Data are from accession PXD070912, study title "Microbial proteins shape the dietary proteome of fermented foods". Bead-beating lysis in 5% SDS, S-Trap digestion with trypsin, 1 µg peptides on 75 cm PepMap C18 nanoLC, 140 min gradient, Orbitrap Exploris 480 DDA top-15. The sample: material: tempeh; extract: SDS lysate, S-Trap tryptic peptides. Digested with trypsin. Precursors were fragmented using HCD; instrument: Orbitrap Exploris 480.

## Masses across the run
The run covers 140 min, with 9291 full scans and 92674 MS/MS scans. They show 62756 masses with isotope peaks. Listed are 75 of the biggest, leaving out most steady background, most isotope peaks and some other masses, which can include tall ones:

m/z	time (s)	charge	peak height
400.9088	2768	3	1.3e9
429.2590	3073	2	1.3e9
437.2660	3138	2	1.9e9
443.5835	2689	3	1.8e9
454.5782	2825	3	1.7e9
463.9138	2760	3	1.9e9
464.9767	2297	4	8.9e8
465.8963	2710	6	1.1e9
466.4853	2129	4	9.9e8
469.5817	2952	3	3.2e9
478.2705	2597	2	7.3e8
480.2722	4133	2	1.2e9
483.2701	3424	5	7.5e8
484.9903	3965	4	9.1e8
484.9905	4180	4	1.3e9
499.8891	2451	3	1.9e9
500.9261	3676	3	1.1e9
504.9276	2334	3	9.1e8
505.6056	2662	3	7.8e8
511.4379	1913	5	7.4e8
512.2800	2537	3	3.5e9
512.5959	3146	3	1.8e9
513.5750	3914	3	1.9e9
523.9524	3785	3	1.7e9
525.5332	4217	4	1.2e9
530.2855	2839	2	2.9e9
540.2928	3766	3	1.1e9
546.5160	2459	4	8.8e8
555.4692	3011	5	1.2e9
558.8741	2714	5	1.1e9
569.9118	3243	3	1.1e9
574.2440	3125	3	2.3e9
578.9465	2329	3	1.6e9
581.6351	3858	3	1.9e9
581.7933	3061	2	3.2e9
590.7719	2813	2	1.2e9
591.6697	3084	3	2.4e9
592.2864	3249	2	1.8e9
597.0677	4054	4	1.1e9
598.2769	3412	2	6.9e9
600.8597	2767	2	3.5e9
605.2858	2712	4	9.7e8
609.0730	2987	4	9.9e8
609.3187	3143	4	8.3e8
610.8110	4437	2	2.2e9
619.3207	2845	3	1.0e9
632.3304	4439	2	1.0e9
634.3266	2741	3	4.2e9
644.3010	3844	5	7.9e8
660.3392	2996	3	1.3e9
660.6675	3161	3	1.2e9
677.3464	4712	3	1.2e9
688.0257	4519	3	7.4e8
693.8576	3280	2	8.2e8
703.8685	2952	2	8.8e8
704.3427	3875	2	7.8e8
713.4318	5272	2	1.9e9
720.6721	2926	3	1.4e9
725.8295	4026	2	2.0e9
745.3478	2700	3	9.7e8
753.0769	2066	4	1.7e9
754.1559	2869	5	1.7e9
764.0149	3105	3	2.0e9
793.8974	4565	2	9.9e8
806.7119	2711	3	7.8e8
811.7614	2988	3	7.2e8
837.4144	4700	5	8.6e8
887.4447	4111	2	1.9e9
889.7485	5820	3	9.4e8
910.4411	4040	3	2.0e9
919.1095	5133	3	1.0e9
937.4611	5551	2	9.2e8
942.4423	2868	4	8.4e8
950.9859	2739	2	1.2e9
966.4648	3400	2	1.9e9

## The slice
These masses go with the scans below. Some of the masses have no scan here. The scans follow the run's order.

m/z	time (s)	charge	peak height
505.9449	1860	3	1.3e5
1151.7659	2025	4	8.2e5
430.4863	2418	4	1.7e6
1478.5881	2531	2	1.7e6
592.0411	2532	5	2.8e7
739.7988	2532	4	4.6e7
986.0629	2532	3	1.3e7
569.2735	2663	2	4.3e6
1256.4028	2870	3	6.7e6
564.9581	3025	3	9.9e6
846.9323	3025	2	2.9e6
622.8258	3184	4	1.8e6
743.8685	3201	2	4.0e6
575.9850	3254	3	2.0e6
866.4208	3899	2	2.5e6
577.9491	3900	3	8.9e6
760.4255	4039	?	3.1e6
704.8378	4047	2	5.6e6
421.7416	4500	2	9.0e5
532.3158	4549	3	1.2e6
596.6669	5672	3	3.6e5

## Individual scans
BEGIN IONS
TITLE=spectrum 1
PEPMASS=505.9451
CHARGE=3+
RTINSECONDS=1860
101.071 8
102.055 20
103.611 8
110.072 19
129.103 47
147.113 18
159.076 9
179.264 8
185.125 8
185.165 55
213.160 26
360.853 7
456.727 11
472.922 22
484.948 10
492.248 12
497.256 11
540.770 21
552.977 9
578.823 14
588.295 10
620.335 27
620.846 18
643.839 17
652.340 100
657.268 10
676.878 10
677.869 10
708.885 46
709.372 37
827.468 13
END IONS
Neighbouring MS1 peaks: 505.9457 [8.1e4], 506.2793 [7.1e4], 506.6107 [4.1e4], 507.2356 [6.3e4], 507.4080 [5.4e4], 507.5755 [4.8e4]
Interpretation: VLM(+15.99)ESIHKSKAEK
Probability: 0.99
Peak identities:
E immonium: 102.055
H immonium: 110.072
y1-18: 129.103
y1: 147.113
a2: 185.165
b2: 213.160
y12(3+): 472.922
y10(2+): 578.823
b11(2+): 620.846
y11(2+): 652.340
y12-64(2+): 676.878
y12(2+): 708.885
y7: 827.468

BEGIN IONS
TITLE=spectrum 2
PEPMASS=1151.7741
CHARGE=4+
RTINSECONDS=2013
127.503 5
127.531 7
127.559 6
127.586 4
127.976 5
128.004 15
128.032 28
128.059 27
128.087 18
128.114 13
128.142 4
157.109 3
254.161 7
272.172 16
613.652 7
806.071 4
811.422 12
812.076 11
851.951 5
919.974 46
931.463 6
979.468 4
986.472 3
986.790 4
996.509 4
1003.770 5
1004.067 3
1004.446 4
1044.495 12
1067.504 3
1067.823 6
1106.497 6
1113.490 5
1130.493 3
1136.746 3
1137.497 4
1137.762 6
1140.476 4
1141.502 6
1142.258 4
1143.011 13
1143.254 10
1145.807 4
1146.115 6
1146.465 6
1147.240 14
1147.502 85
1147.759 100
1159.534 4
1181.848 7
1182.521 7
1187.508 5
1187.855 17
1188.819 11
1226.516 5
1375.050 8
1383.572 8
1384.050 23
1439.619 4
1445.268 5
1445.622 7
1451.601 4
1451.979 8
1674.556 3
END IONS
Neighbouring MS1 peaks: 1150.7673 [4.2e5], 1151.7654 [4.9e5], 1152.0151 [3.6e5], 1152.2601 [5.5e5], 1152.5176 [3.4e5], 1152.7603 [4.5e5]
Interpretation: RPSHGKHEDDEDEDEEEHQPRPDHPPQRPSRPEQQEPR with an M+1 precursor
Probability: 0.50
Next best: RPSHGKHEDDEDEDEEEHQ(+0.98)PRPDHPPQRPSRPEQQEPR [0.05]
Peak identities under the best match:
b2(2+): 127.586
y1-18: 157.109
b2: 254.161
y2: 272.172
y15(3+): 613.652
y20(3+): 811.422
y15(2+): 919.974
b9: 1044.495
y26(3+): 1067.504
b10-18: 1141.502
b10: 1159.534
b24(2+): 1451.601

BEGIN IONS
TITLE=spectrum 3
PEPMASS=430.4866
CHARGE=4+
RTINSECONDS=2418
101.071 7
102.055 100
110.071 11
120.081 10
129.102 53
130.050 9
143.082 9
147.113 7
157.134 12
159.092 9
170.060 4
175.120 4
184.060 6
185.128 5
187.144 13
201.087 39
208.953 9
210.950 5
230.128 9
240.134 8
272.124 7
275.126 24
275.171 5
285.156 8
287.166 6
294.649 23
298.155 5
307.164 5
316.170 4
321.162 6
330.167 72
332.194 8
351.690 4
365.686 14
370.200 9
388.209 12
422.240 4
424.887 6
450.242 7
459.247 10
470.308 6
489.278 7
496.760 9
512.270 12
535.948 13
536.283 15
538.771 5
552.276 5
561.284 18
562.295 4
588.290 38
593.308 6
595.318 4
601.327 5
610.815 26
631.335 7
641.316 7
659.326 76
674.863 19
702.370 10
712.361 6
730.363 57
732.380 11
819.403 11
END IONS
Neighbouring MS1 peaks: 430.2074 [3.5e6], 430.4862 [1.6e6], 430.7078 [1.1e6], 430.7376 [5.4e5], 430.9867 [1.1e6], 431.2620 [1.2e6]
Interpretation: LAWKVEGSSGSKQVSR
Probability: 0.99
Peak identities:
Q immonium: 101.071
E immonium: 102.055
a2: 157.134
W immonium: 159.092
y1: 175.120
b2: 185.128
y13(3+): 450.242
y9-18(2+): 459.247
y4: 489.278
y10(2+): 496.760
y14(3+): 512.270
y15(3+): 535.948
y15(3+) iso1: 536.283
y11-18(2+): 552.276
y11(2+): 561.284
y12(2+): 610.815
y13(2+): 674.863

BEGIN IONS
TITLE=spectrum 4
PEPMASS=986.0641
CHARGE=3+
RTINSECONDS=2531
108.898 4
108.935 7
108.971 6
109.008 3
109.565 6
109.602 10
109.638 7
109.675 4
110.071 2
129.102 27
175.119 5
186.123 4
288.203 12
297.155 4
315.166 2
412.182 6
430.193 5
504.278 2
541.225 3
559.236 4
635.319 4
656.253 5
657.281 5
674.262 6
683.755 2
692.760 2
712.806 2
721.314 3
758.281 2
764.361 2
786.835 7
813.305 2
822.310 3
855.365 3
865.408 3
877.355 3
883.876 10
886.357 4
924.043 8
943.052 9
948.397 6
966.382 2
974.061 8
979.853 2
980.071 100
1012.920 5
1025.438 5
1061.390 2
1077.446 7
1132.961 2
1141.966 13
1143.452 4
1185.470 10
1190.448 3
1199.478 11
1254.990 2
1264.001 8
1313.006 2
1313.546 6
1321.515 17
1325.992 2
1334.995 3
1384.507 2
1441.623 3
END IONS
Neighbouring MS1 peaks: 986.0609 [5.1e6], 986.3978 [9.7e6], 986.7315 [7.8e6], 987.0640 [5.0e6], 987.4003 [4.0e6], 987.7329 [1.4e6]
Interpretation: NEGKDEDEEEEGHMQKCCTEMSELR
Probability: 0.90
Peak identities:
H immonium: 110.071
y1: 175.119
y2: 288.203
internal EGK-18: 297.155
internal EGK: 315.166
b4-17: 412.182
internal EGKD: 430.193
y4: 504.278
y5: 635.319
b6-17: 656.253
y6: 764.361
y7: 865.408
b23-18(2+): 1325.992
b23(2+): 1334.995

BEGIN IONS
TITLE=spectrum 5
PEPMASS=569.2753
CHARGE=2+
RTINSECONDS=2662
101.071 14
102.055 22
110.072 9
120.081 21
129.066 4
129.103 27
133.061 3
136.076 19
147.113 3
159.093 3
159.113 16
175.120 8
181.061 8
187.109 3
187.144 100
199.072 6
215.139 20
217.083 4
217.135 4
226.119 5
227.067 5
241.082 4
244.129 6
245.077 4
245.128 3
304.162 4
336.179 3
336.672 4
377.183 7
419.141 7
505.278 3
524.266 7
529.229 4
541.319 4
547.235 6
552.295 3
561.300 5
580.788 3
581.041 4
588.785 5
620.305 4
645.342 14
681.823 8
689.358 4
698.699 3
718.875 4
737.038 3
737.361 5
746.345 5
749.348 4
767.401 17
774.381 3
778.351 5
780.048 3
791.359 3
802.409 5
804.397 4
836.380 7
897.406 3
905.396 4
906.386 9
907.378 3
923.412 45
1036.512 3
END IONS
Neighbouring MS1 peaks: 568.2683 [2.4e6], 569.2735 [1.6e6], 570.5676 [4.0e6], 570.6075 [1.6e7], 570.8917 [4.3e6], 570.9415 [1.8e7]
Interpretation: TISSEDKPFN
Probability: 0.99
Peak identities:
E immonium: 102.055
F immonium: 120.081
y1: 133.061
a2: 187.144
internal SE-18: 199.072
b2: 215.139
internal SE: 217.083
internal PF-28: 217.135
internal ED-18: 227.067
internal DK: 244.129
internal ED: 245.077
internal PF: 245.128
y3: 377.183
internal SSED: 419.141
y4: 505.278
y5: 620.305
y6: 749.348
y7: 836.380
y8-18: 905.396
y8-17: 906.386
y8: 923.412

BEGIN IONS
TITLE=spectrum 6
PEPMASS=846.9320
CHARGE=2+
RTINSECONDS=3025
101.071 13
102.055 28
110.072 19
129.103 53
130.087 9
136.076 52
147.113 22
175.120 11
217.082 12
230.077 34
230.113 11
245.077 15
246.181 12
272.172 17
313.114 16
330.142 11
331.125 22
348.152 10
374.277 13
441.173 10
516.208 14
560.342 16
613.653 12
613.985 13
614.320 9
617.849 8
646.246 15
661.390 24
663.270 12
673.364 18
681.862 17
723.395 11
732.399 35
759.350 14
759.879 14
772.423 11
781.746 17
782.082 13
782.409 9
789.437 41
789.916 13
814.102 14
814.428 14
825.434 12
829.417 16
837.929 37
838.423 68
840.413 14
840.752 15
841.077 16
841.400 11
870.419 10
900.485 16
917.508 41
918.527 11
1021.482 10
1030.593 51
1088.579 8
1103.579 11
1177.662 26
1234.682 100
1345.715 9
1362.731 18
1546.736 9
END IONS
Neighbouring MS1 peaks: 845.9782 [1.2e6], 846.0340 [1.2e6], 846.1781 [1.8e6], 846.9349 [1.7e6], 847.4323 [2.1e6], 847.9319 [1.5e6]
Interpretation: DNTQGFLQQTGEKVK
Probability: 0.99
Peak identities:
Q immonium: 101.071
E immonium: 102.055
y1-18: 129.103
y1-17: 130.087
y1: 147.113
b2: 230.077
internal TQ: 230.113
y2: 246.181
b3-18: 313.114
b3: 331.125
y3: 374.277
b4-18: 441.173
b5: 516.208
y5: 560.342
y11(2+): 617.849
b6-17: 646.246
y6: 661.390
b6: 663.270
y12-17(2+): 673.364
y13-18(2+): 723.395
y13(2+): 732.399
y7-17: 772.423
precursor-18(2+): 837.929
precursor-17(2+): 838.423
y8-17: 900.485
y8: 917.508
y9: 1030.593
y10: 1177.662
y11: 1234.682
y12-17: 1345.715
y12: 1362.731
b14: 1546.736

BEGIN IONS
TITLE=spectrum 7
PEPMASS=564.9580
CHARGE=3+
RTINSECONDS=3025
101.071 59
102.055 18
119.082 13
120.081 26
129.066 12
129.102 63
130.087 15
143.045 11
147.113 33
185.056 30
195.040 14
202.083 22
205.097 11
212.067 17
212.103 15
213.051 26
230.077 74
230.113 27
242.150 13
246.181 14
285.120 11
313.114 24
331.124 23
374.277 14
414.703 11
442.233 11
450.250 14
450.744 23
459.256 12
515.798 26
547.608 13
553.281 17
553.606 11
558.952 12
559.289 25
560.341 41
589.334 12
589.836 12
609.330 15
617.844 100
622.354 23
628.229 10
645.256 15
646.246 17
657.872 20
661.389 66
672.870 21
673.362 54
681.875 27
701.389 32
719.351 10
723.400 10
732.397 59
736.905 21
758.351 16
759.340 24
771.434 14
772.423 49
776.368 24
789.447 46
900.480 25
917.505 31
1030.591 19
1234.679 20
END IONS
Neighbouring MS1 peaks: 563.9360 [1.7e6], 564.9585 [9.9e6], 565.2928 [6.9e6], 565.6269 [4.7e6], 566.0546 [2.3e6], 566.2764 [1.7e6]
Same neutral mass as scan 6, at another charge and at about the same time. Recurring here: that scan's y3, y5, y6, y8, y9, y11, y11(2+) and y13(2+).
Interpretation: DNTQGFLQQTGEKVK
Probability: 0.99
Peak identities:
Q immonium: 101.071
E immonium: 102.055
F immonium: 120.081
y1-18: 129.102
y1-17: 130.087
y1: 147.113
a2: 202.083
internal GF: 205.097
b2-18: 212.067
internal TQ-18: 212.103
b2-17: 213.051
b2: 230.077
internal TQ: 230.113
internal LQ: 242.150
y2: 246.181
b3-18: 313.114
b3: 331.124
y3: 374.277
y8-18(2+): 450.250
y8-17(2+): 450.744
y8(2+): 459.256
y9(2+): 515.798
precursor-18(3+): 558.952
y5: 560.341
y10(2+): 589.334
y10(2+) iso1: 589.836
y11-17(2+): 609.330
y11(2+): 617.844
b6-17: 646.246
y6: 661.389
y12-18(2+): 672.870
y12-17(2+): 673.362
y12(2+): 681.875
y13(2+): 732.397
b7-18: 758.351
y7-18: 771.434
y7-17: 772.423
y7: 789.447
y8-17: 900.480
y8: 917.505
y9: 1030.591
y11: 1234.679

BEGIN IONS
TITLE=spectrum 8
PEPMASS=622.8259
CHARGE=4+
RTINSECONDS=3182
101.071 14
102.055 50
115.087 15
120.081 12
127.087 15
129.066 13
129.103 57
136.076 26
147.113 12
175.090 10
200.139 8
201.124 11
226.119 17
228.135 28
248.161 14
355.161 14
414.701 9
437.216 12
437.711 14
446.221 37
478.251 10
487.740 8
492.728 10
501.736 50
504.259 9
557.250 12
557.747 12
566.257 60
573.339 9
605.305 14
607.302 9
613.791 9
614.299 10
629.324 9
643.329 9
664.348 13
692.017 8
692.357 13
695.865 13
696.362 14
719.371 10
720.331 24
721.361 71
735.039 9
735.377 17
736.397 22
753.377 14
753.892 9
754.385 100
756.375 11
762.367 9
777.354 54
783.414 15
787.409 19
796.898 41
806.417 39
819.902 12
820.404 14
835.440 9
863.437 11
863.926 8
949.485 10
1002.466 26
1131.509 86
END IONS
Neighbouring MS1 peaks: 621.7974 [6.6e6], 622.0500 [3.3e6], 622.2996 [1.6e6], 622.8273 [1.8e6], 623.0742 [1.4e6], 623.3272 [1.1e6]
Interpretation: AGVVGRQDISDVARN(+0.98)EGVSVTETK
Probability: 0.95
Peak identities:
a2: 101.071
E immonium: 102.055
b2: 129.066
y1-18: 129.103
y1: 147.113
a3: 200.139
b3: 228.135
y2: 248.161
y4: 478.251
y6: 664.348
y13(2+): 695.865
y13(2+) iso1: 696.362
y20(3+): 721.361
y14(2+): 753.377
y21(3+): 754.385
b8: 783.414
y22(3+): 787.409
y15(2+): 796.898
y23(3+): 806.417
b17(2+): 863.437
y9: 949.485

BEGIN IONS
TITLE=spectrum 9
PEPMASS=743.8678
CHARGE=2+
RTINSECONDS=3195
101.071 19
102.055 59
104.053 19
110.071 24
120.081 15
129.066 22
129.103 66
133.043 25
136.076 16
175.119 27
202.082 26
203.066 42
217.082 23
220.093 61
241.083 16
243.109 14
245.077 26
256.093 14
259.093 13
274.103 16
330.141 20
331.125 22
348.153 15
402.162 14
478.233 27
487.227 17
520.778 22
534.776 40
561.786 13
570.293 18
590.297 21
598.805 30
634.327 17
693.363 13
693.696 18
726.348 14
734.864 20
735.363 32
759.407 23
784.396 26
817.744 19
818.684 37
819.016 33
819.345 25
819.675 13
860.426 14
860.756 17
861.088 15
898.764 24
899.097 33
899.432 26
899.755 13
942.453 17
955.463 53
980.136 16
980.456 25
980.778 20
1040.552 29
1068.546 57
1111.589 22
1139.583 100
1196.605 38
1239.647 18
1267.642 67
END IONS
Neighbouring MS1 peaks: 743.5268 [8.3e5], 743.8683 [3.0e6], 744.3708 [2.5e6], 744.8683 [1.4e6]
Interpretation: TNDRPSIGNLAGANS
Probability: 0.99
Peak identities:
internal AG-28: 101.071
internal AG: 129.066
y2-18: 202.082
y2-17: 203.066
y2: 220.093
internal GAN: 243.109
y3-17: 274.103
y4-18: 330.141
b3: 331.125
y4: 348.153
y5-17: 402.162
b9(2+): 478.233
b4: 487.227
b10(2+): 534.776
b11-17(2+): 561.786
b11(2+): 570.293
b12-17(2+): 590.297
b12(2+): 598.805
b13(2+): 634.327
precursor-18(2+): 734.864
precursor-18(2+) iso1: 735.363
b7: 784.396
b9: 955.463
a10: 1040.552
b10: 1068.546
a11: 1111.589
b11: 1139.583
b12: 1196.605
a13: 1239.647
b13: 1267.642

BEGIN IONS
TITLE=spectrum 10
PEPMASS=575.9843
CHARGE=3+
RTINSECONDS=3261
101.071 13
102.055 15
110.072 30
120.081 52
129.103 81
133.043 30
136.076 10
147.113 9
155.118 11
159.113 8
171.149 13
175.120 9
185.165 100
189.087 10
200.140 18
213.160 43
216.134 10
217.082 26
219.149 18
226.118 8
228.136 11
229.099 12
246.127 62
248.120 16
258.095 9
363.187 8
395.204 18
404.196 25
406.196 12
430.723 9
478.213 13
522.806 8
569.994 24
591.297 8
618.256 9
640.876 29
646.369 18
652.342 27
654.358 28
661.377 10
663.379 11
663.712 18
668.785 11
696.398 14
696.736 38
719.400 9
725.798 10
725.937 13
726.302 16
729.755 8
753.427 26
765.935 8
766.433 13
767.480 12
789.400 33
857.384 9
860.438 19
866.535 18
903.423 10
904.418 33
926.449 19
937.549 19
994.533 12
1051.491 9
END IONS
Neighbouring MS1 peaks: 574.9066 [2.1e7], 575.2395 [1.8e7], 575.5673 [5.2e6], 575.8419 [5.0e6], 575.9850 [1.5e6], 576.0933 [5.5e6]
Interpretation: RAIPSEVLAHSYNLR
Probability: 0.90
Peak identities:
E immonium: 102.055
H immonium: 110.072
Y immonium: 136.076
y1: 175.120
y6(2+): 395.204
y7(2+): 430.723
y5: 652.342
b6: 654.358
b7: 753.427
y6: 789.400
y7: 860.438
b9: 937.549

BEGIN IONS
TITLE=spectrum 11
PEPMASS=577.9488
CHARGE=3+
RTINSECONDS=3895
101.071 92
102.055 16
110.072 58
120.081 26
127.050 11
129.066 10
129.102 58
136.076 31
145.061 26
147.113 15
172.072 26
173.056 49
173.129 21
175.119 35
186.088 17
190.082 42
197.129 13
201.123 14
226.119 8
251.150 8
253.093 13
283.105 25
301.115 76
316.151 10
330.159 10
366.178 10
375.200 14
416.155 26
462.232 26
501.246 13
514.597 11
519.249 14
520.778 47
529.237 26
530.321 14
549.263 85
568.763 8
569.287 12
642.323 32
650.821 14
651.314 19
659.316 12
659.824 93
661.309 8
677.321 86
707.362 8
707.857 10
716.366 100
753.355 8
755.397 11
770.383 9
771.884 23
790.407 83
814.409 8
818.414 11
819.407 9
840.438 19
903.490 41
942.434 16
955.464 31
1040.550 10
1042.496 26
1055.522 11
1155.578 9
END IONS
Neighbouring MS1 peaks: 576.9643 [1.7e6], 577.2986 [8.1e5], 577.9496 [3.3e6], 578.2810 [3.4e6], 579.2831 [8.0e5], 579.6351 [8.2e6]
Interpretation: DGQIYDHLLQSSAER
Probability: 0.99
Peak identities:
Q immonium: 101.071
E immonium: 102.055
H immonium: 110.072
Y immonium: 136.076
a2: 145.061
b2: 173.056
y1: 175.119
internal GQ: 186.088
internal HL: 251.150
internal DH: 253.093
b3-18: 283.105
b3: 301.115
y6-18(2+): 330.159
internal DHL: 366.178
y3: 375.200
internal YDH: 416.155
y4: 462.232
y9(2+): 520.778
y5: 549.263
y10-18(2+): 569.287
y11-18(2+): 650.821
y11-17(2+): 651.314
y6-18: 659.316
y11(2+): 659.824
y6: 677.321
y12-18(2+): 707.362
y12-17(2+): 707.857
y12(2+): 716.366
y13-17(2+): 771.884
y7: 790.407
y8: 903.490
b8: 942.434
y9: 1040.550
b9: 1055.522
y10: 1155.578

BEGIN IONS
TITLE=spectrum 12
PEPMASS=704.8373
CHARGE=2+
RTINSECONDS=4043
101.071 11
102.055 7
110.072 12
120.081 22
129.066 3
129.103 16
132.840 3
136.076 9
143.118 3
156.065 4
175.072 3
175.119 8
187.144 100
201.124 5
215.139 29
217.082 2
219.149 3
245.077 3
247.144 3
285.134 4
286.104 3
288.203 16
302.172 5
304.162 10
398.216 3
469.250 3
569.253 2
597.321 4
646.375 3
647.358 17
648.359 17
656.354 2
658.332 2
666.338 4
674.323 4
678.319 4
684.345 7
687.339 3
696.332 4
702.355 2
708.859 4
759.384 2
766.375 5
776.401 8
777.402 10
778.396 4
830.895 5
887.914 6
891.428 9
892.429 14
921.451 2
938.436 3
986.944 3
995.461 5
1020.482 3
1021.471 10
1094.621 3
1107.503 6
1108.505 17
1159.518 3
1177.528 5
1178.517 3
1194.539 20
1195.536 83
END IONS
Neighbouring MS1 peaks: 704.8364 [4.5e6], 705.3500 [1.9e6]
Interpretation: TISSEDEPFN(+0.98)LR
Probability: 0.98
Peak identities:
E immonium: 102.055
F immonium: 120.081
internal SS: 175.072
y1: 175.119
a2: 187.144
internal IS: 201.124
b2: 215.139
internal SE: 217.082
internal ED: 245.077
y2: 288.203
b3: 302.172
y5: 647.358
precursor-17(2+): 696.332
y6-17: 759.384
y6: 776.401
y7: 891.428
y8: 1020.482
y9: 1107.503
y10-17: 1177.528
y10: 1194.539

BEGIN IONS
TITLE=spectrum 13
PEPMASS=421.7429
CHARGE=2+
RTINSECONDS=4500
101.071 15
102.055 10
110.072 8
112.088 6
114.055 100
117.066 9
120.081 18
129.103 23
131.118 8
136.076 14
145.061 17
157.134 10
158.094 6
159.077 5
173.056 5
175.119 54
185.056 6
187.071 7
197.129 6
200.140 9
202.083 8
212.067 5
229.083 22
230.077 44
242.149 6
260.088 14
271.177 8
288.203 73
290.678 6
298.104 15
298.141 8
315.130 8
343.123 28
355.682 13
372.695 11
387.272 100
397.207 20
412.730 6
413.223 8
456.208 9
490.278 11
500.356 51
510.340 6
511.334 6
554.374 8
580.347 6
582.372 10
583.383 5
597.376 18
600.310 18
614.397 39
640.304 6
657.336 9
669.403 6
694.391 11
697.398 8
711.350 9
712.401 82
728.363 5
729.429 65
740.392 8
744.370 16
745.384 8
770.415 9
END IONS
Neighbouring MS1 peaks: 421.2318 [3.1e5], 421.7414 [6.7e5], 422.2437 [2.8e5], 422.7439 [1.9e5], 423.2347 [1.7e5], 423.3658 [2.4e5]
Interpretation: (+42.01)-ADNLVLR
Probability: 0.99
Peak identities:
R-17 immonium: 112.088
b1: 114.055
y1-17: 158.094
y1: 175.119
internal DN-28: 202.083
b2: 229.083
internal DN: 230.077
y2-17: 271.177
y2: 288.203
a3: 315.130
b3: 343.123
y3: 387.272
precursor-18(2+): 412.730
precursor-17(2+): 413.223
b4: 456.208
y4: 500.356
y5-17: 597.376
y5: 614.397
y6-17: 712.401
y6: 729.429

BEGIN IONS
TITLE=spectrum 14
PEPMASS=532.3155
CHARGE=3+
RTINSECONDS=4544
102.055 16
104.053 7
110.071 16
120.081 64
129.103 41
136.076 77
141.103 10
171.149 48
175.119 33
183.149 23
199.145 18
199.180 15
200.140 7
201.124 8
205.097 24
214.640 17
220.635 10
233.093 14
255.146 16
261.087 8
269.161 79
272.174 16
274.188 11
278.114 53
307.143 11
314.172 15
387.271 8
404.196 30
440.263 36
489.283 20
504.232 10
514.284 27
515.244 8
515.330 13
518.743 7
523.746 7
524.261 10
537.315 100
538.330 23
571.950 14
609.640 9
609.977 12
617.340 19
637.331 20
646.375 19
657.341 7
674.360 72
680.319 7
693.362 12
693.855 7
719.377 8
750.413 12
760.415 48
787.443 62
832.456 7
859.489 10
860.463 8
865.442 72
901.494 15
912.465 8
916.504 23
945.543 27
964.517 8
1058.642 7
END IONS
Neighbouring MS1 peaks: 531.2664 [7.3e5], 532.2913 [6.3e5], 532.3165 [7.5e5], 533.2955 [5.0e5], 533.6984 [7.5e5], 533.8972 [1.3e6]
Interpretation: LLGKFELSGIPPAPR
Probability: 0.90
Peak identities:
E immonium: 102.055
F immonium: 120.081
y1: 175.119
a2: 199.180
y4(2+): 220.635
y2-17: 255.146
y5(2+): 269.161
y2: 272.174
y4: 440.263
y5: 537.315
b9: 945.543
Probable co-eluting peptide: VVDIVDTFR [z=2] - b2 199.145, b3 314.172, y5 637.331, y6 750.413, y7 865.442, y8 964.517

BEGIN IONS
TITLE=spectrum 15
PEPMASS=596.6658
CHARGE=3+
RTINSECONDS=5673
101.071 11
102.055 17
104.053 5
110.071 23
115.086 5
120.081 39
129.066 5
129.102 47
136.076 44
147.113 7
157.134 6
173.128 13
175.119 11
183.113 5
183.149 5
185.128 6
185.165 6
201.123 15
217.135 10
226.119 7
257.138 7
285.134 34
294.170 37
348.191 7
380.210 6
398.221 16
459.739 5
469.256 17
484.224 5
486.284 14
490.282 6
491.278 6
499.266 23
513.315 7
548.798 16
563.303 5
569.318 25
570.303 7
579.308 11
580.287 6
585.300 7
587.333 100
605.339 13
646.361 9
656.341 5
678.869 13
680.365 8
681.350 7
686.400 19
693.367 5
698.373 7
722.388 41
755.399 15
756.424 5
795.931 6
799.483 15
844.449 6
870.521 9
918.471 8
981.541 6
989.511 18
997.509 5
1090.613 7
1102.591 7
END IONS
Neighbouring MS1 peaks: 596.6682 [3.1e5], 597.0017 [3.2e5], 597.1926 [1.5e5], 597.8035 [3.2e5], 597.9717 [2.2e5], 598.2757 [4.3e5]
Interpretation: VTGAAGQIGYALVPMIAR
Probability: 0.99
Peak identities:
Q immonium: 101.071
M immonium: 104.053
internal GA: 129.066
Y immonium: 136.076
internal AL-28: 157.134
a2: 173.128
y1: 175.119
b2-18: 183.113
internal AL: 185.128
b2: 201.123
y5(2+): 294.170
internal YAL: 348.191
y4: 490.282
y5-17: 570.303
b7: 585.300
y5: 587.333
b8-18: 680.365
b8-17: 681.350
y6: 686.400
b8: 698.373
b9: 755.399
y7: 799.483
y8: 870.521
b10: 918.471
b11: 989.511
y10: 1090.613
b12: 1102.591

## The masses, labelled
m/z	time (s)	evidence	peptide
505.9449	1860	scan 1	VLM(+15.99)ESIHKSKAEK
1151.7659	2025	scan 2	RPSHGKHEDDEDEDEEEHQPRPDHPPQRPSRPEQQEPR with an M+1 precursor (uncertain)
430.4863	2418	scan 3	LAWKVEGSSGSKQVSR
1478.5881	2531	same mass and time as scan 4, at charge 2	NEGKDEDEEEEGHMQKCCTEMSELR
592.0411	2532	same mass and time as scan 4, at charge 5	NEGKDEDEEEEGHMQKCCTEMSELR
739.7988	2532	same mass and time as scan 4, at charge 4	NEGKDEDEEEEGHMQKCCTEMSELR
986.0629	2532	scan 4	NEGKDEDEEEEGHMQKCCTEMSELR
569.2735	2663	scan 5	TISSEDKPFN
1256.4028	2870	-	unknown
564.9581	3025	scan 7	DNTQGFLQQTGEKVK
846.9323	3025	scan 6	DNTQGFLQQTGEKVK
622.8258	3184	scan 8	AGVVGRQDISDVARN(+0.98)EGVSVTETK
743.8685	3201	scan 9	TNDRPSIGNLAGANS
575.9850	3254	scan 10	RAIPSEVLAHSYNLR
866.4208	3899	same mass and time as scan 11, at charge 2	DGQIYDHLLQSSAER
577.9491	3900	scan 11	DGQIYDHLLQSSAER
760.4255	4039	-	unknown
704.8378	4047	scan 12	TISSEDEPFN(+0.98)LR
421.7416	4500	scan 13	(+42.01)-ADNLVLR
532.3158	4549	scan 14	LLGKFELSGIPPAPR
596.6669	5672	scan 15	VTGAAGQIGYALVPMIAR